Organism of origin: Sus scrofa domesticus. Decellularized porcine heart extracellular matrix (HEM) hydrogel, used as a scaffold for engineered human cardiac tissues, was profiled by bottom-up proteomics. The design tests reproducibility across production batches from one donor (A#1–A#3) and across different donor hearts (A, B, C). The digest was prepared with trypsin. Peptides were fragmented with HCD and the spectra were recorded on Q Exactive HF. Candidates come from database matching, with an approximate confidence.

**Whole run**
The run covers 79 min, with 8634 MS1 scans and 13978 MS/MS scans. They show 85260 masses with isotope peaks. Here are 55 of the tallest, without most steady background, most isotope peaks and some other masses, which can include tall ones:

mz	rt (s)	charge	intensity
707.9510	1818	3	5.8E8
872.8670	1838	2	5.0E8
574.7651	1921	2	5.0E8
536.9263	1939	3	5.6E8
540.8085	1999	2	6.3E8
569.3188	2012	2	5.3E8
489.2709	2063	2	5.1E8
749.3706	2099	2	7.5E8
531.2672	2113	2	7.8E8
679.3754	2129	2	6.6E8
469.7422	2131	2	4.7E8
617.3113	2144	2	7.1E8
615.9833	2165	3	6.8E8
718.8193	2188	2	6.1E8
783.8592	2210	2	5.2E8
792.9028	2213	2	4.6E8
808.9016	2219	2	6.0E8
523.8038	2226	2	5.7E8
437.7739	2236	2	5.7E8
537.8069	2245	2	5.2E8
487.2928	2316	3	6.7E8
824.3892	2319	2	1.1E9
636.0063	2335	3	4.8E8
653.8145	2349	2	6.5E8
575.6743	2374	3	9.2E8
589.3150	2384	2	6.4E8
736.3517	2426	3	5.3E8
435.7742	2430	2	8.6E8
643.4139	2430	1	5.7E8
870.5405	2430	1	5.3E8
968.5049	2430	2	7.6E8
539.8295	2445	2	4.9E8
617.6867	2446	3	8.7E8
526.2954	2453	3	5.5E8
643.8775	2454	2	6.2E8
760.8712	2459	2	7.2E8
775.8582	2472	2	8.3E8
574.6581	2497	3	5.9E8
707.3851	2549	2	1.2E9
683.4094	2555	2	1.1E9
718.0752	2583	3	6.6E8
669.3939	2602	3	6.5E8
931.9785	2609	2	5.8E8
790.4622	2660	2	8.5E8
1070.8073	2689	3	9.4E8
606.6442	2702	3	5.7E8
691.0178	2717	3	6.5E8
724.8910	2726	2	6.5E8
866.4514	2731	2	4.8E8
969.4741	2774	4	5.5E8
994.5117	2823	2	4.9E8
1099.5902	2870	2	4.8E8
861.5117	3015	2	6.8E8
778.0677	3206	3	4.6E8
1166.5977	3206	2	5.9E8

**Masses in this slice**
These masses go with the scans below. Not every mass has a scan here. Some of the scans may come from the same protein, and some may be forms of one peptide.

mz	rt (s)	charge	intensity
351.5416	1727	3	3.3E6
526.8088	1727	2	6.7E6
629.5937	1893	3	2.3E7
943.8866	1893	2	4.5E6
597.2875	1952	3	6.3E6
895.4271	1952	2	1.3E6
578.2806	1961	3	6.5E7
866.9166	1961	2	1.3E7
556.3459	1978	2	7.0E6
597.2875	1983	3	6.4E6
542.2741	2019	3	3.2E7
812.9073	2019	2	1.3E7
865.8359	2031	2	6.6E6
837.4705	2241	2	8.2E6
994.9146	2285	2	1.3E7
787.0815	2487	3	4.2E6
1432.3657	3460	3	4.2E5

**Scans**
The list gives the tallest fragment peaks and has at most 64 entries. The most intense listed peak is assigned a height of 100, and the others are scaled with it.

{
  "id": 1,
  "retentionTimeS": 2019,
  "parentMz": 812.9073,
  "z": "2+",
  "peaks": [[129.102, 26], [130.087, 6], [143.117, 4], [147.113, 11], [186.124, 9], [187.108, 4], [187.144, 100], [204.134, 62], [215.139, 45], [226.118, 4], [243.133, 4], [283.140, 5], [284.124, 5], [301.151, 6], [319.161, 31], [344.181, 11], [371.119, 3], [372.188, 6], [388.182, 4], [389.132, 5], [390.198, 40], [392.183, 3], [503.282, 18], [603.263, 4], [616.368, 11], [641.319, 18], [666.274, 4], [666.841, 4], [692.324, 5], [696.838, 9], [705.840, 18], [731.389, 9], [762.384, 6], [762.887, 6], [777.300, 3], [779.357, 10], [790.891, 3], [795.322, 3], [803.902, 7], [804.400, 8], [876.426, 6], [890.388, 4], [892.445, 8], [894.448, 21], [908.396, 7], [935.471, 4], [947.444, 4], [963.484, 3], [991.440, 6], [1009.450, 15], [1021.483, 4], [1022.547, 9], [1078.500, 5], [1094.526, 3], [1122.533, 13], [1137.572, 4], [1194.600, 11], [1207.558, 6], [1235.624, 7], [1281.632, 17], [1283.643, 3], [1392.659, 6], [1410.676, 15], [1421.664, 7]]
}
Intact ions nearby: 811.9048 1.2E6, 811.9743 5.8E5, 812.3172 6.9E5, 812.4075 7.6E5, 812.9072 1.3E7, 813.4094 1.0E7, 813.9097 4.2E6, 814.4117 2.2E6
Fragment matches: 129.10 y1-H2O; 130.09 y1-NH3; 147.11 y1; 186.12 y2-H2O; 187.11 y2-NH3; 187.14 a2; 204.13 y2; 215.14 b2; 243.13 internal LE; 301.15 y3-H2O; 319.16 y3; 344.18 b3; 372.19 y4-H2O; 388.18 internal SGDK; 389.13 internal ESGD; 390.20 y4; 392.18 internal YDI; 503.28 y5; 603.26 b6; 616.37 y6; 641.32 y12^2+; 696.84 y13-H2O^2+; 705.84 y13^2+; 731.39 y7; 762.38 y14^2+; 762.89 y14^2+ isotope; 803.90 p-H2O^2+; 804.40 p-NH3^2+; 894.45 y8; 991.44 b9-H2O; 1009.45 b9; 1022.55 y9; 1122.53 b10; 1137.57 y10; 1194.60 y11; 1235.62 b11; 1281.63 y12; 1392.66 y13-H2O; 1410.68 y13; 1421.66 b13
Potential peptides:
  TLESGDKYDIIADGK (near certain, 99%)
From: Titin (A0A8D0P1X1)

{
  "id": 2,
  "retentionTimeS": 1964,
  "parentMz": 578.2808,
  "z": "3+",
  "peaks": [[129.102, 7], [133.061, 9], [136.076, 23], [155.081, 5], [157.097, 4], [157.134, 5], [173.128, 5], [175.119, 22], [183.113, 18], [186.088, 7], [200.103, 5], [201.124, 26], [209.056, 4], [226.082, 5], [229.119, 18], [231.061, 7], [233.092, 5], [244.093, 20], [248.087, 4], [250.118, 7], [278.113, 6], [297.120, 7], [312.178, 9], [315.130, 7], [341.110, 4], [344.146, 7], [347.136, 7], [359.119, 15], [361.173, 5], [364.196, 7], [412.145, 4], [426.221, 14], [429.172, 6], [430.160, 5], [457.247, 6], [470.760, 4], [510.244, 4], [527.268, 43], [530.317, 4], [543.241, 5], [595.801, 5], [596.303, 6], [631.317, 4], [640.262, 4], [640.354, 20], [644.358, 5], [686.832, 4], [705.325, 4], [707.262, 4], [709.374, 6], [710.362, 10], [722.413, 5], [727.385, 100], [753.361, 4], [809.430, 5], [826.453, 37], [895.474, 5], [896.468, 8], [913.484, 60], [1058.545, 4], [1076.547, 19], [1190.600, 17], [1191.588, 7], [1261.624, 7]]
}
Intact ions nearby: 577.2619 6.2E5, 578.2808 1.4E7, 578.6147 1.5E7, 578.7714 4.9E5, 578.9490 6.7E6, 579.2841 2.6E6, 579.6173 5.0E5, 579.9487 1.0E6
Fragment matches: 136.08 imm Y; 175.12 y1; 186.09 internal AN; 200.10 internal QA; 201.12 a2; 229.12 b2; 231.06 internal DD; 244.09 internal DQ; 250.12 internal NY-CO; 278.11 internal NY; 312.18 y2; 315.13 internal DQA; 344.15 b3; 359.12 internal DDQ; 364.20 y6^2+; 426.22 y3; 429.17 internal DQAN; 430.16 internal DDQA; 457.25 y8^2+; 510.24 y4-NH3; 527.27 y4; 543.24 b5; 595.80 y10^2+; 596.30 y10^2+ isotope; 631.32 y11^2+; 640.26 b6-NH3; 640.35 y5; 686.83 y12-NH3^2+; 709.37 y6-H2O; 710.36 y6-NH3; 727.39 y6; 809.43 y7-NH3; 826.45 y7; 895.47 y8-H2O; 913.48 y8; 1058.55 y9-H2O; 1076.55 y9; 1190.60 y10; 1261.62 y11
Potential peptides:
  LDDQANYSVSLTNHR (near certain, 99%)
From: Titin (A0A8D0P1X1)

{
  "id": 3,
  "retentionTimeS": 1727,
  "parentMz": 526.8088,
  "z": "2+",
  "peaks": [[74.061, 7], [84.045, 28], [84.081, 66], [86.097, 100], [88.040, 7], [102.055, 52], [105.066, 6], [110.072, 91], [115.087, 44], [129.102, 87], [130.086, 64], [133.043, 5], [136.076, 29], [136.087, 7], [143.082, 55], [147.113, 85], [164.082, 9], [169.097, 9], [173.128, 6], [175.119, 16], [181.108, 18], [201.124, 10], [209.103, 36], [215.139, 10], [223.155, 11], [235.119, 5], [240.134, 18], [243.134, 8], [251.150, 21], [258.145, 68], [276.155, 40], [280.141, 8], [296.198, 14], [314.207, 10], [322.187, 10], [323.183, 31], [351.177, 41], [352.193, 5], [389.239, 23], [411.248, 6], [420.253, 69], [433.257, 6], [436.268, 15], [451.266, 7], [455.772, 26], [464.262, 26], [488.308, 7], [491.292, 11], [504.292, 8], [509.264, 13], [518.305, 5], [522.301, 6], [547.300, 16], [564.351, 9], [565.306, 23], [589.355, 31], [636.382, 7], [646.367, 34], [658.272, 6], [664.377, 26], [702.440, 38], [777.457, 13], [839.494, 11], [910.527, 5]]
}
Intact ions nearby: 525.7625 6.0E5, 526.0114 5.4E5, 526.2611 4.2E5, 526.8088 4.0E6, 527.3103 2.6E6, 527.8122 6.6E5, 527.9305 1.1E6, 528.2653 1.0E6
Fragment matches: 74.06 imm T; 84.05 imm E-H2O; 84.08 imm K-NH3; 86.10 imm L/I; 102.06 imm E; 110.07 imm H; 115.09 a2; 129.10 y1-H2O; 130.09 y1-NH3; 143.08 b2; 147.11 y1; 173.13 internal TV-CO; 181.11 internal AH-CO; 201.12 internal TV; 209.10 internal AH; 215.14 internal LT; 223.16 internal HL-CO; 243.13 internal IE; 251.15 internal HL; 258.15 y2-H2O; 276.16 y2; 280.14 internal AAH; 296.20 internal LTV-H2O; 314.21 internal LTV; 322.19 internal AHL; 323.18 a4; 351.18 b4; 389.24 y3; 411.25 y7-H2O^2+; 420.25 y7^2+; 436.27 a5; 451.27 internal HLTV; 455.77 y8^2+; 464.26 b5; 488.31 y4; 491.29 y9^2+; 547.30 b6-H2O; 565.31 b6; 589.36 y5; 636.38 a7; 646.37 b7-H2O; 664.38 b7; 702.44 y6; 777.46 b8; 839.49 y7; 910.53 y8
Potential peptides:
  AAAHLTVIEK (near certain, 99%)
From: Titin (A0A8D0P1X1)

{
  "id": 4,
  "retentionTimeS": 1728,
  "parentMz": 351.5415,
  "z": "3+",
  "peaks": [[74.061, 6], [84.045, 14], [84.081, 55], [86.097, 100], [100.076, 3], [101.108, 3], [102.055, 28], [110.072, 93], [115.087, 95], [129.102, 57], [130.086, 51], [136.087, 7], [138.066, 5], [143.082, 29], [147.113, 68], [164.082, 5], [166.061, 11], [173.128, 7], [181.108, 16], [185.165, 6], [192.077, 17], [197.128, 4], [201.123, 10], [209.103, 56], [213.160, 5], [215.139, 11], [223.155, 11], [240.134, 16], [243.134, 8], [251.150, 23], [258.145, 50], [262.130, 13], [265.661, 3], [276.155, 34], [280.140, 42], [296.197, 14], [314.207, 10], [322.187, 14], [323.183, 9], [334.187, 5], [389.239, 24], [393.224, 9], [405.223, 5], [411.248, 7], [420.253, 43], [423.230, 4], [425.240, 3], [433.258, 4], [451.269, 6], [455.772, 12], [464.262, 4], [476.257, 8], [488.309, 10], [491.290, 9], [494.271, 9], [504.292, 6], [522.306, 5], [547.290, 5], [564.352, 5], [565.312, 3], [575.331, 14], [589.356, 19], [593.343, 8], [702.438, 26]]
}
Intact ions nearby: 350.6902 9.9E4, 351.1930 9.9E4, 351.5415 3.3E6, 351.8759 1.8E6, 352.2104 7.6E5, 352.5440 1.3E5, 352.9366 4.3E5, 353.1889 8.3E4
The same neutral mass as scan 3, in a different charge state and at about the same time. Shared peaks include scan 3's y2, y3, y4, y5, y6, y7^2+, y8^2+ and y9^2+.
Fragment matches: 74.06 y1^2+; 84.05 imm E-H2O; 84.08 imm K-NH3; 86.10 imm L/I; 101.11 imm K; 102.06 imm E; 110.07 imm H; 115.09 a2; 129.10 y1-H2O; 130.09 y1-NH3; 143.08 b2; 147.11 y1; 173.13 internal TV-CO; 181.11 internal AH-CO; 185.17 internal VI-CO; 197.13 internal LT-H2O; 201.12 internal TV; 209.10 internal AH; 213.16 internal VI; 215.14 internal LT; 223.16 internal HL-CO; 243.13 internal IE; 251.15 internal HL; 258.15 y2-H2O; 276.16 y2; 280.14 internal AAH; 296.20 internal LTV-H2O; 314.21 internal LTV; 322.19 internal AHL; 389.24 y3; 393.22 internal AAHL; 411.25 y7-H2O^2+; 420.25 y7^2+; 451.27 internal HLTV; 455.77 y8^2+; 464.26 b5; 488.31 y4; 491.29 y9^2+; 565.31 b6; 589.36 y5; 702.44 y6
Potential peptides:
  AAAHLTVIEK (near certain, 99%)
From: Titin (A0A8D0P1X1)

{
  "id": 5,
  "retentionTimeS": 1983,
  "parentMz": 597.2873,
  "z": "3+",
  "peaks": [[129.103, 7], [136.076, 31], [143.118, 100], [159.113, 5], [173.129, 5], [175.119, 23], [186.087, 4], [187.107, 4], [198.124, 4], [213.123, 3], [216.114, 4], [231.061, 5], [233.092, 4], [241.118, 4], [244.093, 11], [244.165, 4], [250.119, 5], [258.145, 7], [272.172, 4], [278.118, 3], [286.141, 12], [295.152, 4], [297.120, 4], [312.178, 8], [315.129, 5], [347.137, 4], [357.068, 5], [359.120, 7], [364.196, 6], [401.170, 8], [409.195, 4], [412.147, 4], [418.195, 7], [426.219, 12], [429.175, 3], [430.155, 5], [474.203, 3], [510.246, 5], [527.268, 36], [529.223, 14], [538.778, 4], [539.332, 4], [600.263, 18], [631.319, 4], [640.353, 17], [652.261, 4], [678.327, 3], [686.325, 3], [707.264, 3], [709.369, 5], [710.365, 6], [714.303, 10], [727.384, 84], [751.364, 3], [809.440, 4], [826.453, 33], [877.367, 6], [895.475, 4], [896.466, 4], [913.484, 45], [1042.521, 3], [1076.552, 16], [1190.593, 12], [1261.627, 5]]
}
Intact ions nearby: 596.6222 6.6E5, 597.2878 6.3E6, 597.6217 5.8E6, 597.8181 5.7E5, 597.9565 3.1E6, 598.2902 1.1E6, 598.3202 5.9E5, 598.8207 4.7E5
Relative to scan 2, the neutral mass is about 57.02 Da heavier. The peaks in common include scan 2's y6, y6^2+, y7, y8, y9, y10, y11 and y11^2+. Shifted by that mass: that scan's b2 to 286.14, b3 to 401.17, b5 to 600.26.
Fragment matches: 136.08 imm Y; 143.12 a1; 159.11 internal SV-CO; 175.12 y1; 186.09 internal AN; 187.11 internal SV; 231.06 internal DD; 244.09 internal DQ; 258.15 a2; 286.14 b2; 295.15 y2-NH3; 312.18 y2; 315.13 internal DQA; 359.12 internal DDQ; 364.20 y6^2+; 401.17 b3; 409.20 y3-NH3; 426.22 y3; 429.18 internal DQAN; 430.16 internal DDQA; 510.25 y4-NH3; 527.27 y4; 529.22 b4; 538.78 y9^2+; 600.26 b5; 631.32 y11^2+; 640.35 y5; 709.37 y6-H2O; 710.37 y6-NH3; 714.30 b6; 727.38 y6; 826.45 y7; 877.37 b7; 895.48 y8-H2O; 896.47 y8-NH3; 913.48 y8; 1076.55 y9; 1190.59 y10; 1261.63 y11
Potential peptides:
  [Carbamidomethyl]-LDDQANYSVSLTNHR (likely, 75%)
From: Titin (A0A8D0P1X1), if the peptide is right

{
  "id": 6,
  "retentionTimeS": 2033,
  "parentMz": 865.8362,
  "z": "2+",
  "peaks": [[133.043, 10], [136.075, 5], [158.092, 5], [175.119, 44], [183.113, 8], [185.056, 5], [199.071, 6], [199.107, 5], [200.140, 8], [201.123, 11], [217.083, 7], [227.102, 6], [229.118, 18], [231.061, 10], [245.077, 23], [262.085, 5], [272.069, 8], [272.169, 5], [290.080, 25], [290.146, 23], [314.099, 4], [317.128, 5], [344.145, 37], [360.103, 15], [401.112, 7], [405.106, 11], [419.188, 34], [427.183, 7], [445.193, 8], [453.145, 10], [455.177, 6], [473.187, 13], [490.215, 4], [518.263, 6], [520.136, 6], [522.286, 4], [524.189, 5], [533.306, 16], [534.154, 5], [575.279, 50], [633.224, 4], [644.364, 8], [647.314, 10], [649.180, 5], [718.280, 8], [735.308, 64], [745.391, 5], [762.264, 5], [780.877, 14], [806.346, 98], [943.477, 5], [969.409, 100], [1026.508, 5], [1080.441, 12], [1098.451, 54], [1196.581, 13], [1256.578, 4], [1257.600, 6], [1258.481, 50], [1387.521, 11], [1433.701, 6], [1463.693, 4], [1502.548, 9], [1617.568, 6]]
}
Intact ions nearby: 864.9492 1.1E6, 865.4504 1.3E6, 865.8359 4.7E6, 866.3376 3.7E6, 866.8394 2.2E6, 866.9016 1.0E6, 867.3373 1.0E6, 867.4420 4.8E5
Fragment matches: 133.04 imm C(cam); 136.08 imm Y; 158.09 y1-NH3; 175.12 y1; 201.12 a2; 217.08 internal DE-CO; 229.12 b2; 231.06 internal DD; 245.08 internal DE; 262.09 internal EC[Carbamidomethyl]-CO; 272.07 internal EC[Carbamidomethyl]-H2O; 290.08 internal EC[Carbamidomethyl]; 290.15 y2; 317.13 internal C[Carbamidomethyl]GV; 344.15 b3; 360.10 internal DDE; 405.11 internal DEC[Carbamidomethyl]; 419.19 y3; 445.19 a4; 453.15 internal C[Carbamidomethyl]EY; 455.18 b4-H2O; 473.19 b4; 520.14 internal DDEC[Carbamidomethyl]; 575.28 y5; 633.22 b5; 718.28 y6-NH3; 735.31 y6; 762.26 b6; 806.35 y7; 969.41 y8; 1080.44 y9-H2O; 1098.45 y9; 1258.48 y10; 1387.52 y11; 1502.55 y12; 1617.57 y13
Potential peptides:
  LDDEC[Carbamidomethyl]EYAC[Carbamidomethyl]GVEDR (near certain, 99%)
From: Titin (A0A8D0P1X1)

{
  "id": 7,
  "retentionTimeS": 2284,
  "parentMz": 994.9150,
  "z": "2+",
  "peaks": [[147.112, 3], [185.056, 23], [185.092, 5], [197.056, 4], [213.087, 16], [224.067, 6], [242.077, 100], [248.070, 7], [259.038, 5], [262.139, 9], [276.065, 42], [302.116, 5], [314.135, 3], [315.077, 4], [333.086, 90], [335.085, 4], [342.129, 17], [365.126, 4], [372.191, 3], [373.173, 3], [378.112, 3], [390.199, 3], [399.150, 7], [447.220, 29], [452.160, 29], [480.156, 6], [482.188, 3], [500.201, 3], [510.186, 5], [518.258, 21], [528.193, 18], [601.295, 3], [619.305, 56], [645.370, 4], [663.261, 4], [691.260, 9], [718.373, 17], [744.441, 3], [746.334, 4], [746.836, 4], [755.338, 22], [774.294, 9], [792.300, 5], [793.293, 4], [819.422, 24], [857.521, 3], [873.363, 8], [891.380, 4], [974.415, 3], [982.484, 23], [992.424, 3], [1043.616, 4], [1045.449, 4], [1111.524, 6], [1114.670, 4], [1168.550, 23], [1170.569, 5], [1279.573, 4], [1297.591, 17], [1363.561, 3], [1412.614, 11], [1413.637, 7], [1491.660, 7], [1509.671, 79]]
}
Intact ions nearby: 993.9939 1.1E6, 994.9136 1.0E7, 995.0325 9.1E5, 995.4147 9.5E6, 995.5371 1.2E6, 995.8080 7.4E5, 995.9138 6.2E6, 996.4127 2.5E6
Fragment matches: 147.11 y1; 185.09 internal PD-CO; 213.09 internal PD; 248.07 a2; 262.14 y2; 276.07 b2; 315.08 b3-H2O; 333.09 b3; 342.13 internal PDE; 365.13 internal C[Carbamidomethyl]GF; 372.19 y3-H2O; 373.17 y3-NH3; 390.20 y3; 399.15 internal PDEG; 447.22 y4; 452.16 a4; 480.16 b4; 518.26 y5; 528.19 internal PDEGE; 601.30 y6-H2O; 619.31 y6; 691.26 internal PDEGEY; 718.37 y7; 746.33 y14-H2O^2+; 746.84 y14-H2O^2+ isotope; 755.34 y14^2+; 819.42 y8; 982.48 y9; 1111.52 y10; 1168.55 y11; 1279.57 y12-H2O; 1297.59 y12; 1412.61 y13; 1491.66 y14-H2O; 1509.67 y14
Potential peptides:
  DC[Carbamidomethyl]GFPDEGEYTVTAGQDK (near certain, 99%)
From: Titin (A0A8D0P1X1)
Apparently also in the isolation window: VVSSSGTQEASVLVTIQQR, charge 2, m/z 995.04; its peaks: 645.37 y5; 744.44 y6; 857.52 y7; 1043.62 y9

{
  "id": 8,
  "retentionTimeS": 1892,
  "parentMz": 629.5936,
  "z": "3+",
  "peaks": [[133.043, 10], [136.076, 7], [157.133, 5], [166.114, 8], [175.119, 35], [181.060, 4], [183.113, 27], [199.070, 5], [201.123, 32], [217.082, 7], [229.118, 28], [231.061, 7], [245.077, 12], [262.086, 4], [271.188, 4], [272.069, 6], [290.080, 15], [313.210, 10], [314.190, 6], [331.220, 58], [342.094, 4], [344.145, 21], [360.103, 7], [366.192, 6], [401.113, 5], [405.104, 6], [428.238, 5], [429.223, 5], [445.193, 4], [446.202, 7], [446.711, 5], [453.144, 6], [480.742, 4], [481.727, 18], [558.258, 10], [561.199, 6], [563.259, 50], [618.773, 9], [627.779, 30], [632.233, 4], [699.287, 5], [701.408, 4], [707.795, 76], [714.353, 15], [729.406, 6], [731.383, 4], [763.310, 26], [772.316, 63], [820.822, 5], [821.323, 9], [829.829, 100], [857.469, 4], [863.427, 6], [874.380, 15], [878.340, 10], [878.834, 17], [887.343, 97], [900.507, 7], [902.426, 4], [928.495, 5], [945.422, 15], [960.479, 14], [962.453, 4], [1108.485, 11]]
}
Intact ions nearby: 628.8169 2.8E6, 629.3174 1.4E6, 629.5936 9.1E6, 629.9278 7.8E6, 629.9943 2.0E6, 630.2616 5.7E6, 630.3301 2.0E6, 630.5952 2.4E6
Relative to scan 6, this peptide measures about 156.10 Da heavier. Shared peaks include scan 6's b2, b3 and y1. Shifted by that mass: scan 6's y5 to 731.38 (y6 here), y7 to 962.45 (y8 here).
Fragment matches: 133.04 imm C(cam); 136.08 imm Y; 166.11 y2^2+; 175.12 y1; 201.12 a2; 217.08 internal DE-CO; 229.12 b2; 231.06 internal DD; 245.08 internal DE; 262.09 internal EC[Carbamidomethyl]-CO; 272.07 internal EC[Carbamidomethyl]-H2O; 290.08 internal EC[Carbamidomethyl]; 313.21 y2-H2O; 314.19 y2-NH3; 331.22 y2; 342.09 internal DDE-H2O; 344.15 b3; 360.10 internal DDE; 366.19 y6^2+; 405.10 internal DEC[Carbamidomethyl]; 428.24 y3-H2O; 429.22 y3-NH3; 453.14 internal C[Carbamidomethyl]EY; 481.73 y8^2+; 558.26 y4-NH3; 563.26 y9^2+; 618.77 y10-H2O^2+; 627.78 y10^2+; 699.29 y11-NH3^2+; 707.80 y11^2+; 714.35 y6-NH3; 731.38 y6; 763.31 y12-H2O^2+; 772.32 y12^2+; 820.82 y13-H2O^2+; 821.32 y13-NH3^2+; 829.83 y13^2+; 874.38 y7-NH3; 878.34 y14-H2O^2+; 878.83 y14-NH3^2+; 887.34 y14^2+; 945.42 y8-NH3; 962.45 y8; 1108.49 y9-NH3
Potential peptides:
  LDDEC[Carbamidomethyl]EYAC[Carbamidomethyl]GVEDRR (near certain, 99%)
From: Titin (A0A8D0P1X1)

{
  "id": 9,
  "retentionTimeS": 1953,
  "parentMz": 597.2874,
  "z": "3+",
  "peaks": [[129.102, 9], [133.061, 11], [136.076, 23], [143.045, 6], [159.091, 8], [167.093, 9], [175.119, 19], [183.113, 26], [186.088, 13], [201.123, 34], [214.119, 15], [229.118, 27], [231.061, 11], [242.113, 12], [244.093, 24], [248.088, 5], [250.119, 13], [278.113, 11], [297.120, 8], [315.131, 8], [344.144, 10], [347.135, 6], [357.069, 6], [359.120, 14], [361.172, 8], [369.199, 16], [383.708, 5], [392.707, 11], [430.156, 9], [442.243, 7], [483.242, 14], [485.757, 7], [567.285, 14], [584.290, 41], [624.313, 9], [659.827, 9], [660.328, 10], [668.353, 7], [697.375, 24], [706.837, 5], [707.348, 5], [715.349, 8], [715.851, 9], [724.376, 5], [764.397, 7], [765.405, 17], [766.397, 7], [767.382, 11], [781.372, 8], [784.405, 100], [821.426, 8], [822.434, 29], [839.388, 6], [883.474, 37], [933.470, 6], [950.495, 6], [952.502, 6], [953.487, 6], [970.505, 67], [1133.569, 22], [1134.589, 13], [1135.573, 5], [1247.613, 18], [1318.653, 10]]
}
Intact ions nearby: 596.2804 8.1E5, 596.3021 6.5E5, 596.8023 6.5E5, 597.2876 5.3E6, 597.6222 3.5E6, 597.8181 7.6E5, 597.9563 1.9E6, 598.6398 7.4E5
Against scan 2, the neutral mass is about 57.02 Da heavier. Recurring here: scan 2's b2, b3 and y1. Moved by the same mass: scan 2's y2 to 369.20, y3 to 483.24, y4 to 584.29, y5 to 697.38, y6 to 784.41.
Fragment matches: 136.08 imm Y; 175.12 y1; 186.09 internal AN; 201.12 a2; 229.12 b2; 231.06 internal DD; 244.09 internal DQ; 250.12 internal NY-CO; 278.11 internal NY; 315.13 internal DQA; 344.14 b3; 359.12 internal DDQ; 369.20 y2; 392.71 y6^2+; 430.16 internal DDQA; 442.24 y7^2+; 483.24 y3; 485.76 y8^2+; 567.29 y9^2+; 584.29 y4; 624.31 y10^2+; 659.83 y11^2+; 660.33 y11^2+ isotope; 697.38 y5; 715.35 y12-NH3^2+; 715.85 y12-NH3^2+ isotope; 766.40 y6-H2O; 767.38 y6-NH3; 781.37 y13^2+; 784.41 y6; 883.47 y7; 952.50 y8-H2O; 953.49 y8-NH3; 970.51 y8; 1133.57 y9; 1247.61 y10; 1318.65 y11
Potential peptides:
  LDDQANYSVSLTNH[Carbamidomethyl]R (very likely, 90%)
From: Titin (A0A8D0P1X1)

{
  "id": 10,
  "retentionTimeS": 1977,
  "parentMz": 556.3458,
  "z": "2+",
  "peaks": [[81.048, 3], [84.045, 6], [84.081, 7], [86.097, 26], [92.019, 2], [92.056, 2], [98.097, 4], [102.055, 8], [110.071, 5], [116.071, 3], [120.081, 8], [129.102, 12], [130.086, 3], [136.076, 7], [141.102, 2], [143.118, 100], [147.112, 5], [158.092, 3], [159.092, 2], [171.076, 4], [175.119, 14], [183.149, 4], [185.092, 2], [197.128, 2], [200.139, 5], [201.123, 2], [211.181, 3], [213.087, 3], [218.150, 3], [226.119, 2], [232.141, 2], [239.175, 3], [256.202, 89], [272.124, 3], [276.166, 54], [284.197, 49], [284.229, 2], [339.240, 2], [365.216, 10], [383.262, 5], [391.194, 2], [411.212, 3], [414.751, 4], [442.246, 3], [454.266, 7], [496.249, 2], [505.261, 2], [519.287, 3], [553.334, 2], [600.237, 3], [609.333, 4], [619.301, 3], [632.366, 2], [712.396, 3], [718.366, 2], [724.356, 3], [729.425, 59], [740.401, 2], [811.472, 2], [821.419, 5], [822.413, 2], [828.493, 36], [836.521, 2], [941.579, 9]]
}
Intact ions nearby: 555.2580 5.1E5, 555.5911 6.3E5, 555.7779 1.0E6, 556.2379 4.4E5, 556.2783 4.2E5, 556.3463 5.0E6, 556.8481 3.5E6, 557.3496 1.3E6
Fragment matches: 84.08 imm K-NH3; 86.10 imm L/I; 143.12 a1; 158.09 y1-NH3; 175.12 y1; 197.13 internal VP; 256.20 a2; 276.17 y2; 284.20 b2; 339.24 internal PLK; 365.22 y6^2+; 383.26 b3; 391.19 y3; 414.75 y7^2+; 454.27 internal PLKD; 519.29 y4; 632.37 y5; 712.40 y6-NH3; 729.43 y6; 811.47 y7-NH3; 828.49 y7; 836.52 b7; 941.58 y8
Potential peptides:
  [Carbamidomethyl]-IIVPLKDTR (likely, 80%)
From: Titin (A0A8D0P1X1), if the peptide is right

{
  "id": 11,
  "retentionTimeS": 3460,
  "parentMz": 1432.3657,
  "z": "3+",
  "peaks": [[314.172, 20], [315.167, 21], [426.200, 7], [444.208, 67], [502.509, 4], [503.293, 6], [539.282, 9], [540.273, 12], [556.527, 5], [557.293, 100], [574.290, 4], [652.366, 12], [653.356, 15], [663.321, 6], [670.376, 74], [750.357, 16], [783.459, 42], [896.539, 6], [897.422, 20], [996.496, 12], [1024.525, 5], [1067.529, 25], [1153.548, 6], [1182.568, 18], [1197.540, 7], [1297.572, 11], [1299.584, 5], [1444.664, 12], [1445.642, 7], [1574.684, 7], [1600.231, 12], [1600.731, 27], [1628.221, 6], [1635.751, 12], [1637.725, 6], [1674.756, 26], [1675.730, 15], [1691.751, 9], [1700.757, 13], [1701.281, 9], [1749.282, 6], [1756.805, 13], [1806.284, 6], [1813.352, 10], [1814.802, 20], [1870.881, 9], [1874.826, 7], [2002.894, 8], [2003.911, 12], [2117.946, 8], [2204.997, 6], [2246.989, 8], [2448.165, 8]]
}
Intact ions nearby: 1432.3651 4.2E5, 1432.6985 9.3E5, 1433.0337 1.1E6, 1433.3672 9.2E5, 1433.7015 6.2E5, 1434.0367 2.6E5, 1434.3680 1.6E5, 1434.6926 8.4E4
Fragment matches: 314.17 internal AEL; 315.17 b3; 426.20 b4-H2O; 444.21 b4; 503.29 y4; 539.28 b5-H2O; 557.29 b5; 574.29 internal PTEFV; 652.37 b6-H2O; 663.32 y5; 670.38 b6; 750.36 y6; 783.46 b7; 896.54 b8; 897.42 y7; 996.50 y8; 1067.53 y9; 1182.57 y10; 1297.57 y11; 1444.66 y12; 1600.23 y27^2+; 1600.73 y27^2+ isotope; 1635.75 y28^2+; 1674.76 y14; 1691.75 y29-NH3^2+; 1756.81 y30^2+; 1813.35 y31^2+; 2002.89 y17; 2003.91 y17 isotope; 2117.95 y18; 2246.99 y19
Potential peptides:
  [Carbamidomethyl]-SVAELLIIEAPTEFVEHLEDQTVTEFDDAVFSC[Carbamidomethyl]QLSR (likely, 70%)
From: Titin (A0A8D0P1X1), if the peptide is right

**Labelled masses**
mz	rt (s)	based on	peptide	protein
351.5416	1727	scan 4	AAAHLTVIEK	Titin (A0A8D0P1X1)
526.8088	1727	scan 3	AAAHLTVIEK	Titin (A0A8D0P1X1)
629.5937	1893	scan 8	LDDEC[Carbamidomethyl]EYAC[Carbamidomethyl]GVEDRR	Titin (A0A8D0P1X1)
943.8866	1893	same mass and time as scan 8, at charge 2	LDDEC[Carbamidomethyl]EYAC[Carbamidomethyl]GVEDRR	Titin (A0A8D0P1X1)
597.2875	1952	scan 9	LDDQANYSVSLTNH[Carbamidomethyl]R	Titin (A0A8D0P1X1)
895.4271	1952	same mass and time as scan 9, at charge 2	LDDQANYSVSLTNH[Carbamidomethyl]R	Titin (A0A8D0P1X1)
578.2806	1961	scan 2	LDDQANYSVSLTNHR	Titin (A0A8D0P1X1)
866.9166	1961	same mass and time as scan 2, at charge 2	LDDQANYSVSLTNHR	Titin (A0A8D0P1X1)
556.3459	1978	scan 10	[Carbamidomethyl]-IIVPLKDTR (uncertain)	Titin (A0A8D0P1X1), if the peptide is right
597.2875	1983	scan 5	[Carbamidomethyl]-LDDQANYSVSLTNHR (uncertain)	Titin (A0A8D0P1X1), if the peptide is right
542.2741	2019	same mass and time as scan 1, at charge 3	TLESGDKYDIIADGK	Titin (A0A8D0P1X1)
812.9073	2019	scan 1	TLESGDKYDIIADGK	Titin (A0A8D0P1X1)
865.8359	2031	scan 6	LDDEC[Carbamidomethyl]EYAC[Carbamidomethyl]GVEDR	Titin (A0A8D0P1X1)
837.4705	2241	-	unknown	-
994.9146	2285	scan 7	DC[Carbamidomethyl]GFPDEGEYTVTAGQDK	Titin (A0A8D0P1X1)
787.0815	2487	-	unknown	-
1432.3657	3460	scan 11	[Carbamidomethyl]-SVAELLIIEAPTEFVEHLEDQTVTEFDDAVFSC[Carbamidomethyl]QLSR (uncertain)	Titin (A0A8D0P1X1), if the peptide is right

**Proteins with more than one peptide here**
- Scans 1, 2, 3, 4, 6, 7, 8 and 9: 6 peptides of Titin (A0A8D0P1X1). These scans cover residues 6198-6212, 6238-6247, 6311-6325, 6402-6419 and 6494-6508 of its 27034 residues. Scans 5, 10 and 11 may belong here too.